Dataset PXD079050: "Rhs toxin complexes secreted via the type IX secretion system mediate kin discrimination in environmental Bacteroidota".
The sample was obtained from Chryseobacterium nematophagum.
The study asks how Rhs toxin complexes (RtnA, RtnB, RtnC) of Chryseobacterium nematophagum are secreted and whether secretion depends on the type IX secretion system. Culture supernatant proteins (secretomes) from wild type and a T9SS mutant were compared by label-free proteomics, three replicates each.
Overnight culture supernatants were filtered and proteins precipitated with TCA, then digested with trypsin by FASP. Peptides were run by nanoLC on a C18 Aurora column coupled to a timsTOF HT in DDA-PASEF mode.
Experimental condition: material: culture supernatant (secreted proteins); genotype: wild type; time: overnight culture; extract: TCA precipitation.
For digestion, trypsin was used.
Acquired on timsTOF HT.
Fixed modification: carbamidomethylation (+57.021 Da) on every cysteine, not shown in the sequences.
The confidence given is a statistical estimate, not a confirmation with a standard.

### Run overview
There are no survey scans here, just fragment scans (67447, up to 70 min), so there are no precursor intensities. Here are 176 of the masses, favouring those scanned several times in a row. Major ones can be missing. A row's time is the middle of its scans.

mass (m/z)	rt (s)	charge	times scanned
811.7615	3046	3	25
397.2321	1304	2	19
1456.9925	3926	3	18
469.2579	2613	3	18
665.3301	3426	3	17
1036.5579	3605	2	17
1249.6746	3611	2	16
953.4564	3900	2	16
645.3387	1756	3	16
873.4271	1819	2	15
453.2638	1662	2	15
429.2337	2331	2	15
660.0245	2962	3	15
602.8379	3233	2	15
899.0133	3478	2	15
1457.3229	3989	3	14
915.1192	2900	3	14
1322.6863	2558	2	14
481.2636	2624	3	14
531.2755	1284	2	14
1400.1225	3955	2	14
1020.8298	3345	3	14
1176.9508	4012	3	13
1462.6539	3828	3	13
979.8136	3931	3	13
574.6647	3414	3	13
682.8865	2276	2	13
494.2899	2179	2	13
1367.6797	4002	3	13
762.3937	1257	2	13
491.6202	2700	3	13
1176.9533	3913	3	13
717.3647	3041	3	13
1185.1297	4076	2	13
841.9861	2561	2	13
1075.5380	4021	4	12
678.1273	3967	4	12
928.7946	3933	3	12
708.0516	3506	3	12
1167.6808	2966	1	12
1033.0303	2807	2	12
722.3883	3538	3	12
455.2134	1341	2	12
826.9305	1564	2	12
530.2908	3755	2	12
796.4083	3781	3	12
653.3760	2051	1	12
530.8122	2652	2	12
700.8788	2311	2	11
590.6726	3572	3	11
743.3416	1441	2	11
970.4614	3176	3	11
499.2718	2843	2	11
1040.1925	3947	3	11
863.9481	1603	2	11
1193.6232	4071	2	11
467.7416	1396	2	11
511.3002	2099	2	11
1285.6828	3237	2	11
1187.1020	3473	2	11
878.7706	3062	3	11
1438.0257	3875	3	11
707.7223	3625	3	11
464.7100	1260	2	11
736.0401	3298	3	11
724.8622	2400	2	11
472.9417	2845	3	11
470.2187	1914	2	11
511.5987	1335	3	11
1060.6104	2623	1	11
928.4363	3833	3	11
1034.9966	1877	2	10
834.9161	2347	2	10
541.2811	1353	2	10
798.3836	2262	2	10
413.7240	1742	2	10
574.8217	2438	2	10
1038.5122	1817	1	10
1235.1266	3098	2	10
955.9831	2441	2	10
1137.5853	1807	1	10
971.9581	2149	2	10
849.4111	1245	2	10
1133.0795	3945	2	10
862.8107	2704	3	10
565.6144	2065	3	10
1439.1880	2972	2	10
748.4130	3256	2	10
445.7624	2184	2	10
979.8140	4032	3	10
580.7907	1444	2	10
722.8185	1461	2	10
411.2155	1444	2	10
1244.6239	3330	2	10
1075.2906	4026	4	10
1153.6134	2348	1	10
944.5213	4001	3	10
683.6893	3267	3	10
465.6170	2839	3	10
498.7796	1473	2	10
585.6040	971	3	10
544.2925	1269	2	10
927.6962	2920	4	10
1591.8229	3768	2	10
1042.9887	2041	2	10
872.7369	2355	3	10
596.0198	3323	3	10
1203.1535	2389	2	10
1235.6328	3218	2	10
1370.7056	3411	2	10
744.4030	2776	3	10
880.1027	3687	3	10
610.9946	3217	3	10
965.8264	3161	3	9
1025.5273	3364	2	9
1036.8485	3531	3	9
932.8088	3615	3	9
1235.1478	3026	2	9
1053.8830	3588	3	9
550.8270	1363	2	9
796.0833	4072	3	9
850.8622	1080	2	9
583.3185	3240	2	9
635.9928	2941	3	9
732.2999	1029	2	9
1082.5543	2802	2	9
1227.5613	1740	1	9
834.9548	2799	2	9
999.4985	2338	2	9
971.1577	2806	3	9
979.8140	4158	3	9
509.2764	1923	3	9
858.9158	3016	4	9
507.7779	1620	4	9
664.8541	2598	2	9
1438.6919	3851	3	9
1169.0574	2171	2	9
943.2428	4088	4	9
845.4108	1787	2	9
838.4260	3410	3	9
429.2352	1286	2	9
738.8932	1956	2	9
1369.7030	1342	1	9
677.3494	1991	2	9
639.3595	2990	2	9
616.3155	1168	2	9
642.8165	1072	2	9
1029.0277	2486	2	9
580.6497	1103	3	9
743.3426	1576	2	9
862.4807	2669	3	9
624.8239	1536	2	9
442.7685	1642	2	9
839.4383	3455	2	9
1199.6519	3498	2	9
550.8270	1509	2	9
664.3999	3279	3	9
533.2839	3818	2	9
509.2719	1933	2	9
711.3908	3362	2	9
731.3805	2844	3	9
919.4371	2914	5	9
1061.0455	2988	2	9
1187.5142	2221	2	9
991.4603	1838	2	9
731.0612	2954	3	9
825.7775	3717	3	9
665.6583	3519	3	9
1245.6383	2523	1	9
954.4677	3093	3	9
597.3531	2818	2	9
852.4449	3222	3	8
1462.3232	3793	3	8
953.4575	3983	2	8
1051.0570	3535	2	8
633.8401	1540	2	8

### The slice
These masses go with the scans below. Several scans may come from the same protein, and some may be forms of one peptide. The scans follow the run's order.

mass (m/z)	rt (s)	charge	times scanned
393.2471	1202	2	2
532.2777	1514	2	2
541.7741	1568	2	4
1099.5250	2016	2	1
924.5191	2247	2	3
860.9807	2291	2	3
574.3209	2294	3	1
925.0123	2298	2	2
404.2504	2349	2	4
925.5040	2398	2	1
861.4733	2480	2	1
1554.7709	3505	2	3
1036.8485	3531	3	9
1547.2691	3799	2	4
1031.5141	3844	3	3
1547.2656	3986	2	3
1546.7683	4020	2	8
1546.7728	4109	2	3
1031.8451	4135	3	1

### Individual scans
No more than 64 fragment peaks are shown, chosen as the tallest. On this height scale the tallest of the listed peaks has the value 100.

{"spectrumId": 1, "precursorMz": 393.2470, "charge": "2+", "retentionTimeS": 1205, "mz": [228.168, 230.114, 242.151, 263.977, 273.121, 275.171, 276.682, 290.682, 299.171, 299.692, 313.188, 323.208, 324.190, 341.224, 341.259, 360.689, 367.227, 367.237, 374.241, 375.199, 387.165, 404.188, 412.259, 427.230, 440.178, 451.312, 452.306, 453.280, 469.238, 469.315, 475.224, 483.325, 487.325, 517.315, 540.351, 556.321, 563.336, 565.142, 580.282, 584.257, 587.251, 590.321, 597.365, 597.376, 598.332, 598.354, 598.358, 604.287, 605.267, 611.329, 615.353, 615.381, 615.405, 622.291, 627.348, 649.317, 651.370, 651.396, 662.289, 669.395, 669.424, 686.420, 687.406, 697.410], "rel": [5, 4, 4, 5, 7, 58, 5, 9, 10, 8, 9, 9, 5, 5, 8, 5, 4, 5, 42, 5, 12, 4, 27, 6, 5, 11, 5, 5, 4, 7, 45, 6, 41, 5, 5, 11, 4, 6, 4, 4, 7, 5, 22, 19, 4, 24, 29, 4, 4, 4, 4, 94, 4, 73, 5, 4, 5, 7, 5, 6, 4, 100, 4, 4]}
Best candidate: VAQIVKQ
Posterior probability: 0.90
Other candidates: none close
Source protein: T9SS C-terminal target domain-containing protein (D1632_06785, A0A3M7LBB1)
Peak identities: 275.171 is y2, 374.241 is y3, 487.325 is y4, 615.381 is y5, 686.420 is y6, 299.171 is b3, 412.259 is b4, 469.315 is y4-H2O, 598.354 is y5-NH3, 669.395 is y6-NH3, 242.151 is QI internal, 313.188 is AQI internal

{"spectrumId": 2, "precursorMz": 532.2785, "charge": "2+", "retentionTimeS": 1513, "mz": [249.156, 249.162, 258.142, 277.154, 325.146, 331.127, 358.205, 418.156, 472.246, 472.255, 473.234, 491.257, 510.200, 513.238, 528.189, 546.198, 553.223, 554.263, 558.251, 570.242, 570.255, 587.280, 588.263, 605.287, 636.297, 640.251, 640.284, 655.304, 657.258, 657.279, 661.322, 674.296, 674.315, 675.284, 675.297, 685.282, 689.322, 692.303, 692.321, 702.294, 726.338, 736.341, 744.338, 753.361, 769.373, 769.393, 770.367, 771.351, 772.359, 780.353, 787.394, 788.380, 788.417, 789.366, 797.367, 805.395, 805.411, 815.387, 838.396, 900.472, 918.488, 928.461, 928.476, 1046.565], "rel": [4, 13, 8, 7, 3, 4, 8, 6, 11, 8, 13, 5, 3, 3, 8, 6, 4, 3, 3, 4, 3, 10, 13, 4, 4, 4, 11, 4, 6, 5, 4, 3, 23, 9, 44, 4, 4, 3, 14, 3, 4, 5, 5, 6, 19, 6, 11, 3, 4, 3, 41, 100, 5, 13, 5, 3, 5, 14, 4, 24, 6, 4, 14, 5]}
Best candidate: not identified

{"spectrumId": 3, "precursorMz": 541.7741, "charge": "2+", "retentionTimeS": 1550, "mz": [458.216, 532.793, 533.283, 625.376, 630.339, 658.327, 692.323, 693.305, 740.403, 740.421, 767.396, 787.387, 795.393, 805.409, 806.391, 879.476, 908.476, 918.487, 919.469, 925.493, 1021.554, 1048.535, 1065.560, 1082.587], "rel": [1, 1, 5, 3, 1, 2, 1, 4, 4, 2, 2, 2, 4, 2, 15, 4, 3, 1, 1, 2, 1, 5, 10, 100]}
Best candidate: YILSDNTQ(+0.98)K
Posterior probability: 0.45
Other candidates: YILSDN(+0.98)TQK - 0.30
Source protein: T9SS C-terminal target domain-containing protein (D1632_06785, A0A3M7LBB1), if the peptide is right
Peak identities for the first candidate: 693.305 is y6, 806.391 is y7, 919.469 is y8

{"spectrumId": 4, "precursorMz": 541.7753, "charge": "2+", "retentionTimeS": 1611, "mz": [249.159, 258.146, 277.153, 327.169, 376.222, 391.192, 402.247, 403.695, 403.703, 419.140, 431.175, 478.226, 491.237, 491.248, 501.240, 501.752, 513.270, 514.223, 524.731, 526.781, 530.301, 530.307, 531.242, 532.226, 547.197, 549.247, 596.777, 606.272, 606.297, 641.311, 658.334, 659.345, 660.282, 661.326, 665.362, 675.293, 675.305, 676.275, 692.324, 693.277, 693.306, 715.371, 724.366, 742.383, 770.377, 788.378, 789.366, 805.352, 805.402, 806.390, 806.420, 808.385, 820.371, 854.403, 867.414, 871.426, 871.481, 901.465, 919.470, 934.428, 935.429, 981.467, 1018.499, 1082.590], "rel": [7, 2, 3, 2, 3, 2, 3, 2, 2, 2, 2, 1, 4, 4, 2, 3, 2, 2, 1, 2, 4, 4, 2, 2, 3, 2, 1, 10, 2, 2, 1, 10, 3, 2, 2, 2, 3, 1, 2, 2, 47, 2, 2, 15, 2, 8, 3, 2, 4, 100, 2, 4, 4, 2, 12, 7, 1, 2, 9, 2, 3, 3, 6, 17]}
Best candidate: YILSDN(+0.98)TQK
Posterior probability: 0.95
Other candidates: none close
Source protein: T9SS C-terminal target domain-containing protein (D1632_06785, A0A3M7LBB1)
Peak identities: 376.222 is y3, 491.248 is y4, 606.272 is y5, 693.306 is y6, 806.390 is y7, 403.695 is y7++, 919.470 is y8, 277.153 is b2, 808.385 is b7, 258.146 is y2-NH3, 675.293 is y6-H2O, 676.275 is y6-NH3, 788.378 is y7-H2O, 789.366 is y7-NH3, 901.465 is y8-H2O, 249.159 is a2, 419.140 is SDN(+0.98)T internal, 431.175 is LSDN(+0.98) internal

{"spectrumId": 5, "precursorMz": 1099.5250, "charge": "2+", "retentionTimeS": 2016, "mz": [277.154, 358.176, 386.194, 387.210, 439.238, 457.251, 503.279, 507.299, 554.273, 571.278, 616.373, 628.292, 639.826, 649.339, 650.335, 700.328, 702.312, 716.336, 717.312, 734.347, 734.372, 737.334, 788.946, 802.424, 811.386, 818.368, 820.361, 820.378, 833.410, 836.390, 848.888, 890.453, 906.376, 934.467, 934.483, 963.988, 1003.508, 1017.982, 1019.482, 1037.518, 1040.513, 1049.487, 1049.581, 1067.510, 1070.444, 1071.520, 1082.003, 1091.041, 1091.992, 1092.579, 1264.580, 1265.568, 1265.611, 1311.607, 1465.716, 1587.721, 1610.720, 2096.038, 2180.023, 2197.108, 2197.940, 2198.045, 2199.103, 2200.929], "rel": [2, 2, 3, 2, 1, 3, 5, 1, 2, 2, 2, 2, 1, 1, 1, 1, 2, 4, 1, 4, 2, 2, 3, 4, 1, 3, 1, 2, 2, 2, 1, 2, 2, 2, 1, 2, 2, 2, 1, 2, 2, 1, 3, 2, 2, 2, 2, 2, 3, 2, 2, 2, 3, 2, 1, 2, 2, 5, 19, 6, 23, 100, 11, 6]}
Best candidate: GTQVANYTVNM(+15.99)NSGEINIEK
Posterior probability: 0.90
Other candidates: none close
Source protein: T9SS C-terminal target domain-containing protein (D1632_06785, A0A3M7LBB1)
Peak identities: 503.279 is y4, 616.373 is y5, 802.424 is y7, 1003.508 is y9, 1264.580 is y11, 571.278 is b6, 734.347 is b7, 934.467 is b9, 1610.720 is y14-NH3, 439.238 is b5-H2O, 716.336 is b7-H2O, 717.312 is b7-NH3, 818.368 is b8-NH3, 2198.045 is p

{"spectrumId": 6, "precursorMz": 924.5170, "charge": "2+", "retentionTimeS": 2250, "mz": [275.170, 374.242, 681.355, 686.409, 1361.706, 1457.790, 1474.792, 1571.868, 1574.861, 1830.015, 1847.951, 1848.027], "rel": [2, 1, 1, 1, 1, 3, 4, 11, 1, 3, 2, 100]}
Against scan 1, this peptide measures about 1062.54 Da heavier. Shared peaks include scan 1's y2, y3 and y6. Shifted by that mass: that scan's b3 to 1361.706 (b12 here), b4 to 1474.792 (b13 here).
Best candidate: YILSDNTQKVAQIVKQ
Posterior probability: 0.90
Other candidates: none close
Source protein: T9SS C-terminal target domain-containing protein (D1632_06785, A0A3M7LBB1)
Peak identities: 275.170 is y2, 374.242 is y3, 686.409 is y6, 1571.868 is y14, 1361.706 is b12, 681.355 is b12++, 1474.792 is b13, 1848.027 is p

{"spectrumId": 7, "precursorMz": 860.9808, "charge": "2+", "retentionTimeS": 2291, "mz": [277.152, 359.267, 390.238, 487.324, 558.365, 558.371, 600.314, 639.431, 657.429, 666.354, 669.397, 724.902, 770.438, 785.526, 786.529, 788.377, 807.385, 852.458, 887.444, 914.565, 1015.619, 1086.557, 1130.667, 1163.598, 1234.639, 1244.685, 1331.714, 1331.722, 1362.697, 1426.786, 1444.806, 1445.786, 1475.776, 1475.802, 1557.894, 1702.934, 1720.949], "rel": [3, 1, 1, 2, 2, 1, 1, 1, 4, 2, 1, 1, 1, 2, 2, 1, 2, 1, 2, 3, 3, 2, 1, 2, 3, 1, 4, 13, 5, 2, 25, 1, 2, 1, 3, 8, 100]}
Compared with scan 4, the neutral mass is about 638.41 Da heavier. Recurring here: scan 4's b2. Shifted by that mass: that scan's y5 to 1244.685 (y11 here), y6 to 1331.714 (y12 here), y7 to 1444.806 (y13 here), y8 to 1557.894 (y14 here).
Best candidate: YILSDNTQ(+0.98)KVAQIVK
Posterior probability: 0.99
Other candidates: none close
Source protein: T9SS C-terminal target domain-containing protein (D1632_06785, A0A3M7LBB1)
Peak identities: 359.267 is y3, 487.324 is y4, 558.365 is y5, 657.429 is y6, 785.526 is y7, 914.565 is y8, 1015.619 is y9, 1244.685 is y11, 1331.714 is y12, 666.354 is y12++, 1444.806 is y13, 1557.894 is y14, 277.152 is b2, 390.238 is b3, 807.385 is b7, 1163.598 is b10, 1234.639 is b11, 1362.697 is b12, 1475.776 is b13, 1426.786 is y13-H2O, 770.438 is y14-H2O++, 852.458 is p-NH3++, 1720.949 is p

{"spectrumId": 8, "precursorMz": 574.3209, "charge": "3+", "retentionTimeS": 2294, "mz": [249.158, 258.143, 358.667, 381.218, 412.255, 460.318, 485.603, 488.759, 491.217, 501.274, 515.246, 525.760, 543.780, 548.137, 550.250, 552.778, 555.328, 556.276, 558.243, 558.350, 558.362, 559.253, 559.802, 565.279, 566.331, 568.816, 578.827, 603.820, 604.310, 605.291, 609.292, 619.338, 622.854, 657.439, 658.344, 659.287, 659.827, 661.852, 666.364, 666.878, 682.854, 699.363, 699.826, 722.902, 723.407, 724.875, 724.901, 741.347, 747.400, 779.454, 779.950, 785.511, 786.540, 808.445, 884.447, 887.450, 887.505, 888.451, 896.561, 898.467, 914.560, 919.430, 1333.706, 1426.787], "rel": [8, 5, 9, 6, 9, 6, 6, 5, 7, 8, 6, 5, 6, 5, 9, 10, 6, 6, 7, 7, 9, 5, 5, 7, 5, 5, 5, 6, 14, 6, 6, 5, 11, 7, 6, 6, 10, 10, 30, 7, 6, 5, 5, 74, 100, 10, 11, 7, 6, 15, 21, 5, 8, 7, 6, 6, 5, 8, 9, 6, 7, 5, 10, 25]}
Same neutral mass as scan 7, at another charge and at about the same time. Shared peaks include that scan's y5, y6, y7, y8 and y12++.
Best candidate: YILSDNTQ(+0.98)KVAQIVK
Posterior probability: 0.80
Other candidates: YILSDN(+0.98)TQKVAQIVK - 0.15
Source protein: T9SS C-terminal target domain-containing protein (D1632_06785, A0A3M7LBB1)
Peak identities for the first candidate: 558.362 is y5, 657.439 is y6, 785.511 is y7, 914.560 is y8, 622.854 is y11++, 666.364 is y12++, 722.902 is y13++, 779.454 is y14++, 1426.787 is y13-H2O, 249.158 is a2, 412.255 is VAQI internal, 723.407 is y13++ 13C, 779.950 is y14++ 13C

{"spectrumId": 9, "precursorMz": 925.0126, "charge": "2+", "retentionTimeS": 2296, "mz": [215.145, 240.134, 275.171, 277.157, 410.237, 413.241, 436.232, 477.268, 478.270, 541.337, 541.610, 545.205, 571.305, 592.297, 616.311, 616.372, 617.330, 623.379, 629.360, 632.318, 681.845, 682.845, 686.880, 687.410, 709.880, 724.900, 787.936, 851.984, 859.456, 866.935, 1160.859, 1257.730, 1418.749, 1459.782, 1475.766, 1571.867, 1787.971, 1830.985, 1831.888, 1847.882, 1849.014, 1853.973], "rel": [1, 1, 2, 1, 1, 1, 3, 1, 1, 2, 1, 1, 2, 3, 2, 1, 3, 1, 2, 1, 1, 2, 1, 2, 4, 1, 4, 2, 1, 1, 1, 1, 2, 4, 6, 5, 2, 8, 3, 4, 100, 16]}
Compared with scan 6, the neutral mass is about 0.99 Da heavier. Recurring here: that scan's y2. Shifted by that mass, divided by the ion's charge: scan 6's b12++ to 681.845, b13 to 1475.766, y6 to 687.410.
Best candidate: YILSDNTQKVAQ(+0.98)IVKQ
Posterior probability: 0.98
Other candidates: none close
Source protein: T9SS C-terminal target domain-containing protein (D1632_06785, A0A3M7LBB1)
Peak identities: 275.171 is y2, 616.372 is y5, 687.410 is y6, 1257.730 is y11, 629.360 is y11++, 686.880 is y12++, 1459.782 is y13, 277.157 is b2, 477.268 is b4, 592.297 is b5, 617.330 is b11++, 681.845 is b12++, 1475.766 is b13, 787.936 is b14++, 851.984 is b15++, 1849.014 is p

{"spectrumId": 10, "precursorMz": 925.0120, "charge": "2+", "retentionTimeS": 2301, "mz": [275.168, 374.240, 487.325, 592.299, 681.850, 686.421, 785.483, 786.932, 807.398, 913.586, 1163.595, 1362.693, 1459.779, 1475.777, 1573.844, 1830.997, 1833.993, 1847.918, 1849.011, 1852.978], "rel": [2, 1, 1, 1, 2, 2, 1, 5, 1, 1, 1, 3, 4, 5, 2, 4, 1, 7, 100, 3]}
The same precursor as scan 9 and at about the same time. A modification may sit on another residue here, which would move the fragments between the two sites. The peaks in common include that scan's b5, b12++, b13, y2 and y13.
Best candidate: YILSDNTQ(+0.98)KVAQIVKQ
Posterior probability: 0.90
Other candidates: YILSDN(+0.98)TQKVAQIVKQ - 0.05
Source protein: T9SS C-terminal target domain-containing protein (D1632_06785, A0A3M7LBB1)
Peak identities for the first candidate: 275.168 is y2, 374.240 is y3, 487.325 is y4, 686.421 is y6, 785.483 is y7, 913.586 is y8, 1459.779 is y13, 786.932 is y14++, 592.299 is b5, 807.398 is b7, 1163.595 is b10, 1362.693 is b12, 681.850 is b12++, 1475.777 is b13, 1849.011 is p

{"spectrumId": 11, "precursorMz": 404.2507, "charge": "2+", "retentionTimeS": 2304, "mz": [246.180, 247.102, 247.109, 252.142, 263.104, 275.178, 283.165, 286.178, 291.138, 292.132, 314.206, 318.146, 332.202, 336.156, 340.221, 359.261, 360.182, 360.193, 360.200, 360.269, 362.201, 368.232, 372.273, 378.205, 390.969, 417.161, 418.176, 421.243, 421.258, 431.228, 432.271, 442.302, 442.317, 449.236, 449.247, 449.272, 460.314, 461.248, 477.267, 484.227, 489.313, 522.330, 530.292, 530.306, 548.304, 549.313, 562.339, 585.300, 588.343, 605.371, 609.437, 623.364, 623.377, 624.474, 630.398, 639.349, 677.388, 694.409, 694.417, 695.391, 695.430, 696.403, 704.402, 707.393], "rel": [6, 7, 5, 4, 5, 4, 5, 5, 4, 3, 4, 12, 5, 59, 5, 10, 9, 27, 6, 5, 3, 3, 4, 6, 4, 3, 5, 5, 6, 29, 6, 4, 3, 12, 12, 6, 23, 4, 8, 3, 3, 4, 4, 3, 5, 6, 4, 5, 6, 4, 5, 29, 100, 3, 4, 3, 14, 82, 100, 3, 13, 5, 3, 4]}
Best candidate: unidentified

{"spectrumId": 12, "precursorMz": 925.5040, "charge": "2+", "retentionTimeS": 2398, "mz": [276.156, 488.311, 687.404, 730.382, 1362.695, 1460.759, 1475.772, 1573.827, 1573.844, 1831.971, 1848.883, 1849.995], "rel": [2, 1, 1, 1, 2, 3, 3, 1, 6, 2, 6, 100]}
Best candidate: YILSDNTQ(+0.98)KVAQIVKQ(+0.98)
Posterior probability: 0.50
Other candidates: YILSDN(+0.98)TQKVAQIVKQ(+0.98) - 0.35
Source protein: T9SS C-terminal target domain-containing protein (D1632_06785, A0A3M7LBB1)
Peak identities for the first candidate: 276.156 is y2, 488.311 is y4, 687.404 is y6, 1460.759 is y13, 1573.844 is y14, 1362.695 is b12, 1475.772 is b13, 1849.995 is p

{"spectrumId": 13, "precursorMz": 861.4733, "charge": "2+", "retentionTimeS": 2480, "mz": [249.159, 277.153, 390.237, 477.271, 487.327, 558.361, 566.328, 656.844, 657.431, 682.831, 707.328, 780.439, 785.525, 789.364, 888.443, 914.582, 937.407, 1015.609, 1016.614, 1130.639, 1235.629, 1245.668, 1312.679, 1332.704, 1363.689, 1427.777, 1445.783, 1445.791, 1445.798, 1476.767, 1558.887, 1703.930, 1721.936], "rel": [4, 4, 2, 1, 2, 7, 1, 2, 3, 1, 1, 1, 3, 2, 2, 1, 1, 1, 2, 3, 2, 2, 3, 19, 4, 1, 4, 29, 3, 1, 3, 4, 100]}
Against scan 7, this peptide measures about 0.98 Da heavier. Shared peaks include that scan's b2, b3, y4, y5, y6, y7, y8 and y9. Shifted by that mass: that scan's b11 to 1235.629, b12 to 1363.689, b13 to 1476.767, y11 to 1245.668, y12 to 1332.704.
Best candidate: YILSDN(+0.98)TQ(+0.98)KVAQIVK
Posterior probability: 0.99
Other candidates: none close
Source protein: T9SS C-terminal target domain-containing protein (D1632_06785, A0A3M7LBB1)
Peak identities: 487.327 is y4, 558.361 is y5, 657.431 is y6, 785.525 is y7, 914.582 is y8, 1015.609 is y9, 1130.639 is y10, 1245.668 is y11, 1332.704 is y12, 1445.783 is y13, 1558.887 is y14, 277.153 is b2, 390.237 is b3, 477.271 is b4, 707.328 is b6, 937.407 is b8, 1235.629 is b11, 1363.689 is b12, 1476.767 is b13, 1427.777 is y13-H2O, 249.159 is a2, 1721.936 is p

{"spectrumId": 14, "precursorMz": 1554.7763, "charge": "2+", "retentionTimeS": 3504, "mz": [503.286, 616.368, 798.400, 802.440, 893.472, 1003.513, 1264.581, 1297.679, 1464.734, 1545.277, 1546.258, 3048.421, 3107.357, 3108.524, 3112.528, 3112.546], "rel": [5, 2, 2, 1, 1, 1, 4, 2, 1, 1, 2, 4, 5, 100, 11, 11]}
Compared with scan 5, this peptide measures about 910.50 Da heavier. The peaks in common include scan 5's y4, y5, y7, y9 and y11.
Best candidate: SVTFYSILGTQVANYTVNM(+15.99)NSGEINIEK
Posterior probability: 0.60
Other candidates: none close
Source protein: T9SS C-terminal target domain-containing protein (D1632_06785, A0A3M7LBB1), if the peptide is right
Peak identities: 503.286 is y4, 616.368 is y5, 802.440 is y7, 1003.513 is y9, 1264.581 is y11, 798.400 is b7, 893.472 is b8-H2O, 1464.734 is b14-NH3, 1546.258 is p-NH3++, 3108.524 is p

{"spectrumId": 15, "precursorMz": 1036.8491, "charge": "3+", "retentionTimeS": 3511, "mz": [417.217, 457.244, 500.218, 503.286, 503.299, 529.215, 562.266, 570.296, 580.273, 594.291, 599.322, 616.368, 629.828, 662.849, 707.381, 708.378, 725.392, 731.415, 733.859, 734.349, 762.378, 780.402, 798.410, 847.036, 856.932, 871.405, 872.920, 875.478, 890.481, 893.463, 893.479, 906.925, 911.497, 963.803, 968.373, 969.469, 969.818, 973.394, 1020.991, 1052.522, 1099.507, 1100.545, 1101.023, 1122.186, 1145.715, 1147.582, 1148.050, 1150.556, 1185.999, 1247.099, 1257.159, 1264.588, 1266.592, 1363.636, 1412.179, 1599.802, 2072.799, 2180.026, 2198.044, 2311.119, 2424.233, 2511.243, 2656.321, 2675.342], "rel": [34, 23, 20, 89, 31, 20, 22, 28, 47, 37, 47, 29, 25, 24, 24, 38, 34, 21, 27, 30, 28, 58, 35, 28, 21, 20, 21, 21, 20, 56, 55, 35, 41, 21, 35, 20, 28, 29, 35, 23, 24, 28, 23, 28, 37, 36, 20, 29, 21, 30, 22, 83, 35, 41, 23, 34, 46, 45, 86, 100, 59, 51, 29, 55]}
Against scan 5, this peptide measures about 910.49 Da heavier. The peaks in common include that scan's y4, y5 and y11.
Best candidate: SVTFYSILGTQVANYTVNM(+15.99)NSGEINIEK
Posterior probability: 0.90
Other candidates: none close
Source protein: T9SS C-terminal target domain-containing protein (D1632_06785, A0A3M7LBB1)
Peak identities: 503.286 is y4, 616.368 is y5, 1150.556 is y10, 1264.588 is y11, 1363.636 is y12, 871.405 is y15++, 906.925 is y16++, 2198.044 is y20, 1099.507 is y20++, 2311.119 is y21, 2424.233 is y22, 2511.243 is y23, 798.410 is b7, 911.497 is b8, 2180.026 is y20-H2O, 1247.099 is y23-H2O++, 2656.321 is y24-H2O, 417.217 is b4-H2O, 580.273 is b5-H2O, 780.402 is b7-H2O, 893.479 is b8-H2O

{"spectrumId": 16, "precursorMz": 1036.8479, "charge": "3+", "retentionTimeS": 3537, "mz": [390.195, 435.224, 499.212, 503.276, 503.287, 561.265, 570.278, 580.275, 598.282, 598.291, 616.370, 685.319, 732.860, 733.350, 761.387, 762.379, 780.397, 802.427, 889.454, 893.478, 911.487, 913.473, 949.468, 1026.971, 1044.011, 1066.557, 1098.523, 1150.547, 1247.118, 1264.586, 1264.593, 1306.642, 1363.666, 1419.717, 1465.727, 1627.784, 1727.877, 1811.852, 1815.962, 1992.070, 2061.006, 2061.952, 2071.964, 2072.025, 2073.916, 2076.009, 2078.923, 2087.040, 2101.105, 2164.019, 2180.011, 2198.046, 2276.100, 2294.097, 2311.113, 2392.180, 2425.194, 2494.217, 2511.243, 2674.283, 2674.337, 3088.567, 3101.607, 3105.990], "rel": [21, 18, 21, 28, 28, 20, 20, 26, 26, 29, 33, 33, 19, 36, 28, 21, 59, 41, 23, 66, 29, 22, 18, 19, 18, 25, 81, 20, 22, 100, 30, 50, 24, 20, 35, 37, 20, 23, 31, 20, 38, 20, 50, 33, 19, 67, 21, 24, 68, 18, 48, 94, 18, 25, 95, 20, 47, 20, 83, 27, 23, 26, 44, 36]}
Same precursor as scan 15 and at about the same time. Shared peaks include scan 15's y4, y5, y10, y11, y12, y20, y21 and y23.
Best candidate: SVTFYSILGTQVANYTVNM(+15.99)NSGEINIEK
Posterior probability: 0.99
Other candidates: none close
Source protein: T9SS C-terminal target domain-containing protein (D1632_06785, A0A3M7LBB1)
Peak identities: 503.287 is y4, 616.370 is y5, 802.427 is y7, 889.454 is y8, 1150.547 is y10, 1264.586 is y11, 1363.666 is y12, 732.860 is y13++, 1627.784 is y14, 2198.046 is y20, 2311.113 is y21, 2511.243 is y23, 2674.283 is y24, 435.224 is b4, 598.291 is b5, 685.319 is b6, 911.487 is b8, 2180.011 is y20-H2O, 2294.097 is y21-NH3, 2494.217 is y23-NH3, 1247.118 is y23-H2O++, 580.275 is b5-H2O, 780.397 is b7-H2O, 893.478 is b8-H2O, 1727.877 is b16-H2O

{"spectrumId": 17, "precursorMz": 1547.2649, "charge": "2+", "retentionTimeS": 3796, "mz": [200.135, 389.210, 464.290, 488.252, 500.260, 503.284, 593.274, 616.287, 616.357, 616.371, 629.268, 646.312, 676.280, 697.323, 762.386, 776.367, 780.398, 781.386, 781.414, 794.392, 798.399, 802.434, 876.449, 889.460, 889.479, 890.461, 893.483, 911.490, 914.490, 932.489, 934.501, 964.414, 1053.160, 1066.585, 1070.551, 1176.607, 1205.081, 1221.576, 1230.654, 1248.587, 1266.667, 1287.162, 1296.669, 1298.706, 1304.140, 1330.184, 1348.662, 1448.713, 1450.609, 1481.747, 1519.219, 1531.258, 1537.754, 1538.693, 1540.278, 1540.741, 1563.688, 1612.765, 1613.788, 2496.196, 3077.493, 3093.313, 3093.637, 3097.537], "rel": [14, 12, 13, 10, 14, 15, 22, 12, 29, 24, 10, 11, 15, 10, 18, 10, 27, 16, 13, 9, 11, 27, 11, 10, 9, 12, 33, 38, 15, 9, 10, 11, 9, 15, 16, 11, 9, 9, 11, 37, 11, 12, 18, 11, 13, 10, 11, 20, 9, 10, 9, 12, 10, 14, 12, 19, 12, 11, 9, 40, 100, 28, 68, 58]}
Best candidate: SVTFYSILGTQVAN(+0.98)YTVNMNSGEINIEK
Posterior probability: 0.30
Other candidates: SVTFYSILGTQVANYTVNMNSGEINIEK via the M+1 peak - 0.25
Source protein: T9SS C-terminal target domain-containing protein (D1632_06785, A0A3M7LBB1), if the peptide is right
Peak identities for the first candidate: 503.284 is y4, 616.371 is y5, 802.434 is y7, 889.460 is y8, 1248.587 is y11, 1448.713 is y13, 1205.081 is y22++, 2496.196 is y23, 798.399 is b7, 911.490 is b8, 1296.669 is b12, 780.398 is b7-H2O, 893.483 is b8-H2O

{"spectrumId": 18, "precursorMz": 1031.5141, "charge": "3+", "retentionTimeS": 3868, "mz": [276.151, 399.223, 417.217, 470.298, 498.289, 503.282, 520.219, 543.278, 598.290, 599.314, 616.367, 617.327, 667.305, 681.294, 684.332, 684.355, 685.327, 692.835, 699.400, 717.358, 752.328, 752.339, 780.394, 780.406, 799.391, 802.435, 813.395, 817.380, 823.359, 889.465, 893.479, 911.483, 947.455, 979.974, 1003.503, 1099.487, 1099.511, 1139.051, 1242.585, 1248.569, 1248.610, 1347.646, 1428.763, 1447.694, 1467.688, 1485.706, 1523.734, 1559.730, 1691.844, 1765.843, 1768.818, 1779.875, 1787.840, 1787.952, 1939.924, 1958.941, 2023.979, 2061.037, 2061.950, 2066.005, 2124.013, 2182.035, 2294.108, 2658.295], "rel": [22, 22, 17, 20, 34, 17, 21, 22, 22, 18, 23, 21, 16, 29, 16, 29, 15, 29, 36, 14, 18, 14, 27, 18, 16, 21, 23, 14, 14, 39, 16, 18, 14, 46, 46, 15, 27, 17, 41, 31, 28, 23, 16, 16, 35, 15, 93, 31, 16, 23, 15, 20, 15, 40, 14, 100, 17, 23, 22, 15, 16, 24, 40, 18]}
Against scan 16, the neutral mass is about 16.00 Da lighter. Recurring here: that scan's b5, b6, b8, y4, y5, y7 and y8. Shifted by that mass: that scan's y11 to 1248.569, y12 to 1347.646, y20 to 2182.035, y24 to 2658.295.
Best candidate: SVTFYSILGTQVANYTVNMNSGEINIEK
Posterior probability: 0.90
Other candidates: none close
Source protein: T9SS C-terminal target domain-containing protein (D1632_06785, A0A3M7LBB1)
Peak identities: 276.151 is y2, 503.282 is y4, 616.367 is y5, 802.435 is y7, 889.465 is y8, 1003.503 is y9, 1248.569 is y11, 1347.646 is y12, 2023.979 is y18, 2182.035 is y20, 2658.295 is y24, 598.290 is b5, 685.327 is b6, 911.483 is b8, 1139.051 is y21-H2O++, 417.217 is b4-H2O, 667.305 is b6-H2O, 780.394 is b7-H2O, 893.479 is b8-H2O

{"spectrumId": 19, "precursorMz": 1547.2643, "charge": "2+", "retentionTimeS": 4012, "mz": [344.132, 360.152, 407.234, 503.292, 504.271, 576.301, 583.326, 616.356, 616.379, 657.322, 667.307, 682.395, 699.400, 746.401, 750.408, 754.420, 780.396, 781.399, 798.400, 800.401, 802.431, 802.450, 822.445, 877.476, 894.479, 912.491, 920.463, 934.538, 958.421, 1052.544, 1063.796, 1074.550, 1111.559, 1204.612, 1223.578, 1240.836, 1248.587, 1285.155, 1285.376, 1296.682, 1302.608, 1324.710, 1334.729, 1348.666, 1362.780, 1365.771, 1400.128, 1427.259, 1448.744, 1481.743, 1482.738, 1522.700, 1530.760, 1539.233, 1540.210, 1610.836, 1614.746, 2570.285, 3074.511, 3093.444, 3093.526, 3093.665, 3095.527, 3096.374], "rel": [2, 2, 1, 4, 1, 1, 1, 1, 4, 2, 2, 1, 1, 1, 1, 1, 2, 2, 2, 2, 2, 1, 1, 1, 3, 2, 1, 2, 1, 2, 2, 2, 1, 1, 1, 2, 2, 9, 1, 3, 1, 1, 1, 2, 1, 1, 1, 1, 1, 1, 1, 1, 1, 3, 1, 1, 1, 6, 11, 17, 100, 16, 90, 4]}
Best candidate: SVTFYSILGTQVANYTVNMNSGEINIEK via the M+1 peak
Posterior probability: 0.40
Other candidates: SVTFYSILGTQVAN(+0.98)YTVNMNSGEINIEK - 0.30
Source protein: T9SS C-terminal target domain-containing protein (D1632_06785, A0A3M7LBB1), if the peptide is right
Peak identities for the first candidate: 616.356 is y5, 802.431 is y7, 1248.587 is y11, 1204.612 is y22++, 798.400 is b7, 1296.682 is b12, 1481.743 is b14, 667.307 is b6-H2O, 780.396 is b7-H2O, 781.399 is b7-H2O 13C, 1482.738 is b14 13C

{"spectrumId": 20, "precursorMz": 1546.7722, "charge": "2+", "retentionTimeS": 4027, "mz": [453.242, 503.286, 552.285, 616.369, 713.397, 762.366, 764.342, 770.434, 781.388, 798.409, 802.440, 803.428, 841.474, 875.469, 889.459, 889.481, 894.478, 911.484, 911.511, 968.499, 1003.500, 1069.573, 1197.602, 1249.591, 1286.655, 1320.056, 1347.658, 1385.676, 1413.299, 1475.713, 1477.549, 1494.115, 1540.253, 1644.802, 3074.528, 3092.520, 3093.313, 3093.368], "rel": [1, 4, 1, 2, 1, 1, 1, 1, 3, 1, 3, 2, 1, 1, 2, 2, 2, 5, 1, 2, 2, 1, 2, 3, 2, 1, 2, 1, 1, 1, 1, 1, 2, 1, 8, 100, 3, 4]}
Same neutral mass as scan 18, at another charge, but 3 min later. Recurring here: that scan's b8, y4, y5, y7, y8, y9 and y12.
Best candidate: SVTFYSILGTQVANYTVNMNSGEINIEK
Posterior probability: 0.90
Other candidates: none close
Source protein: T9SS C-terminal target domain-containing protein (D1632_06785, A0A3M7LBB1)
Peak identities: 503.286 is y4, 616.369 is y5, 802.440 is y7, 889.459 is y8, 1003.500 is y9, 1347.658 is y12, 798.409 is b7, 911.484 is b8, 968.499 is b9, 1069.573 is b10, 1197.602 is b11, 1644.802 is b15, 3092.520 is p

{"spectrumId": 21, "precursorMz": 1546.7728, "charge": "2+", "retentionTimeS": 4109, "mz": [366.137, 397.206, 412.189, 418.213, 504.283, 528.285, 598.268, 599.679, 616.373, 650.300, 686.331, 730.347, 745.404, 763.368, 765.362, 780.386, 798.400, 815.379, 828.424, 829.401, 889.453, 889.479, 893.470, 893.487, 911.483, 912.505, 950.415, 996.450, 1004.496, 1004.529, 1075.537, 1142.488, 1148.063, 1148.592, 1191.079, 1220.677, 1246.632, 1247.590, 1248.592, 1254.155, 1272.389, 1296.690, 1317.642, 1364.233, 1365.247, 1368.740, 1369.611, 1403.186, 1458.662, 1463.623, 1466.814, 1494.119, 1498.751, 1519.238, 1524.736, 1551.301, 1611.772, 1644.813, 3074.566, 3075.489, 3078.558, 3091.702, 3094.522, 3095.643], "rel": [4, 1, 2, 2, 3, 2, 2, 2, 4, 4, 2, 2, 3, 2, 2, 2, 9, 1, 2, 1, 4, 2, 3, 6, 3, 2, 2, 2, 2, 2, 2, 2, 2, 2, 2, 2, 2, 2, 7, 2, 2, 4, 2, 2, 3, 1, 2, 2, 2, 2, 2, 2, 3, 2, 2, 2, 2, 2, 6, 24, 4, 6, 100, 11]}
The same precursor as scan 20. Shared peaks include scan 20's b7, b8, b15, y5 and y8.
Best candidate: SVTFYSILGTQVANYTVNMNSGEINIEK
Posterior probability: 0.90
Other candidates: none close
Source protein: T9SS C-terminal target domain-containing protein (D1632_06785, A0A3M7LBB1)
Peak identities: 616.373 is y5, 745.404 is y6, 889.453 is y8, 1248.592 is y11, 1611.772 is y14, 1148.063 is y21++, 1403.186 is y25++, 798.400 is b7, 911.483 is b8, 1296.690 is b12, 1644.813 is b15, 780.386 is b7-H2O, 893.470 is b8-H2O

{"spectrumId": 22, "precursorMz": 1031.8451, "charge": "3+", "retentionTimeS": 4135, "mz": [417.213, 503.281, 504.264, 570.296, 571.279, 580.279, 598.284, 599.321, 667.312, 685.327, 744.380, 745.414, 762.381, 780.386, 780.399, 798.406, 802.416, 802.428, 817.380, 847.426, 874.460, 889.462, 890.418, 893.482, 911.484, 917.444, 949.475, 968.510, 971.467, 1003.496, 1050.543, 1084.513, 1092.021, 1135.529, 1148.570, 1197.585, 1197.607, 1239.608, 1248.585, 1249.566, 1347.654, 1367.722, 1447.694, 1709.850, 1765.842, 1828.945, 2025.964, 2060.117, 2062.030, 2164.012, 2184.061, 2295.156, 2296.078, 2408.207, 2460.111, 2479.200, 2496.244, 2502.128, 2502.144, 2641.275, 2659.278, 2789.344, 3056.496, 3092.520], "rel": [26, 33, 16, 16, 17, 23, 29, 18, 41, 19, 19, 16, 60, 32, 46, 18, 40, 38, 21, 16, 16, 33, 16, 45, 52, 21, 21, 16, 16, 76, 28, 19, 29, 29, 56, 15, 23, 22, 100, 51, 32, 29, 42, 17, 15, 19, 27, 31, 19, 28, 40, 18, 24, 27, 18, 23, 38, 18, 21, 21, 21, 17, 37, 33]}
Against scan 21, this peptide measures about 0.98 Da heavier. The peaks in common include that scan's b7, b8, y6, y8 and y11. Moved by the same mass, divided by the ion's charge: scan 21's y21++ to 1148.570.
Best candidate: SVTFYSILGTQVAN(+0.98)YTVNMNSGEINIEK
Posterior probability: 0.70
Other candidates: SVTFYSILGTQVANYTVNMNSGEINIEK via the M+1 peak - 0.15
Source protein: T9SS C-terminal target domain-containing protein (D1632_06785, A0A3M7LBB1)
Peak identities for the first candidate: 503.281 is y4, 745.414 is y6, 802.428 is y7, 889.462 is y8, 1003.496 is y9, 1248.585 is y11, 1347.654 is y12, 1092.021 is y20++, 2296.078 is y21, 1148.570 is y21++, 2496.244 is y23, 2659.278 is y24, 598.284 is b5, 685.327 is b6, 798.406 is b7, 911.484 is b8, 968.510 is b9, 1197.607 is b11, 1367.722 is b13, 890.418 is y16-H2O++, 2479.200 is y23-NH3, 1239.608 is y23-H2O++, 2641.275 is y24-H2O, 2789.344 is y25-NH3, 417.213 is b4-H2O, 580.279 is b5-H2O, 667.312 is b6-H2O, 780.399 is b7-H2O, 893.482 is b8-H2O, 2460.111 is b23-H2O

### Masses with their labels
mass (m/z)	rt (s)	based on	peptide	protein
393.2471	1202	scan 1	VAQIVKQ	T9SS C-terminal target domain-containing protein (A0A3M7LBB1)
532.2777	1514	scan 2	unknown	-
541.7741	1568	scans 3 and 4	YILSDN(+0.98)TQK	T9SS C-terminal target domain-containing protein (A0A3M7LBB1)
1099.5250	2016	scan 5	GTQVANYTVNM(+15.99)NSGEINIEK	T9SS C-terminal target domain-containing protein (A0A3M7LBB1)
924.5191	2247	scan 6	YILSDNTQKVAQIVKQ	T9SS C-terminal target domain-containing protein (A0A3M7LBB1)
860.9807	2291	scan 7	YILSDNTQ(+0.98)KVAQIVK	T9SS C-terminal target domain-containing protein (A0A3M7LBB1)
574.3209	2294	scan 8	YILSDNTQ(+0.98)KVAQIVK (site uncertain)	T9SS C-terminal target domain-containing protein (A0A3M7LBB1)
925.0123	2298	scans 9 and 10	YILSDNTQKVAQ(+0.98)IVKQ	T9SS C-terminal target domain-containing protein (A0A3M7LBB1)
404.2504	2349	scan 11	unknown	-
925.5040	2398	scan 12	YILSDNTQ(+0.98)KVAQIVKQ(+0.98) (site uncertain)	T9SS C-terminal target domain-containing protein (A0A3M7LBB1)
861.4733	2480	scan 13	YILSDN(+0.98)TQ(+0.98)KVAQIVK	T9SS C-terminal target domain-containing protein (A0A3M7LBB1)
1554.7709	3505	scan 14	SVTFYSILGTQVANYTVNM(+15.99)NSGEINIEK (uncertain)	T9SS C-terminal target domain-containing protein (A0A3M7LBB1), if the peptide is right
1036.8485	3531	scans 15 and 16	SVTFYSILGTQVANYTVNM(+15.99)NSGEINIEK	T9SS C-terminal target domain-containing protein (A0A3M7LBB1)
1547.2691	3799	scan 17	SVTFYSILGTQVAN(+0.98)YTVNMNSGEINIEK (only a guess)	T9SS C-terminal target domain-containing protein (A0A3M7LBB1), if the peptide is right
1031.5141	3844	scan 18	SVTFYSILGTQVANYTVNMNSGEINIEK	T9SS C-terminal target domain-containing protein (A0A3M7LBB1)
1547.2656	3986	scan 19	SVTFYSILGTQVANYTVNMNSGEINIEK via the M+1 peak (only a guess)	T9SS C-terminal target domain-containing protein (A0A3M7LBB1), if the peptide is right
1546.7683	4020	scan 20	SVTFYSILGTQVANYTVNMNSGEINIEK	T9SS C-terminal target domain-containing protein (A0A3M7LBB1)
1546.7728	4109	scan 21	SVTFYSILGTQVANYTVNMNSGEINIEK	T9SS C-terminal target domain-containing protein (A0A3M7LBB1)
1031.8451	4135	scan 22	SVTFYSILGTQVAN(+0.98)YTVNMNSGEINIEK (modification uncertain)	T9SS C-terminal target domain-containing protein (A0A3M7LBB1)

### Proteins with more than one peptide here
- Scans 1, 4, 5, 6, 7, 8, 9, 10, 12, 13, 15, 16, 18, 20, 21 and 22: 6 peptides of T9SS C-terminal target domain-containing protein (D1632_06785, A0A3M7LBB1). These scans cover residues 64-91 and 101-116 of its 116 residues. Scans 3, 14, 17 and 19 may belong here too.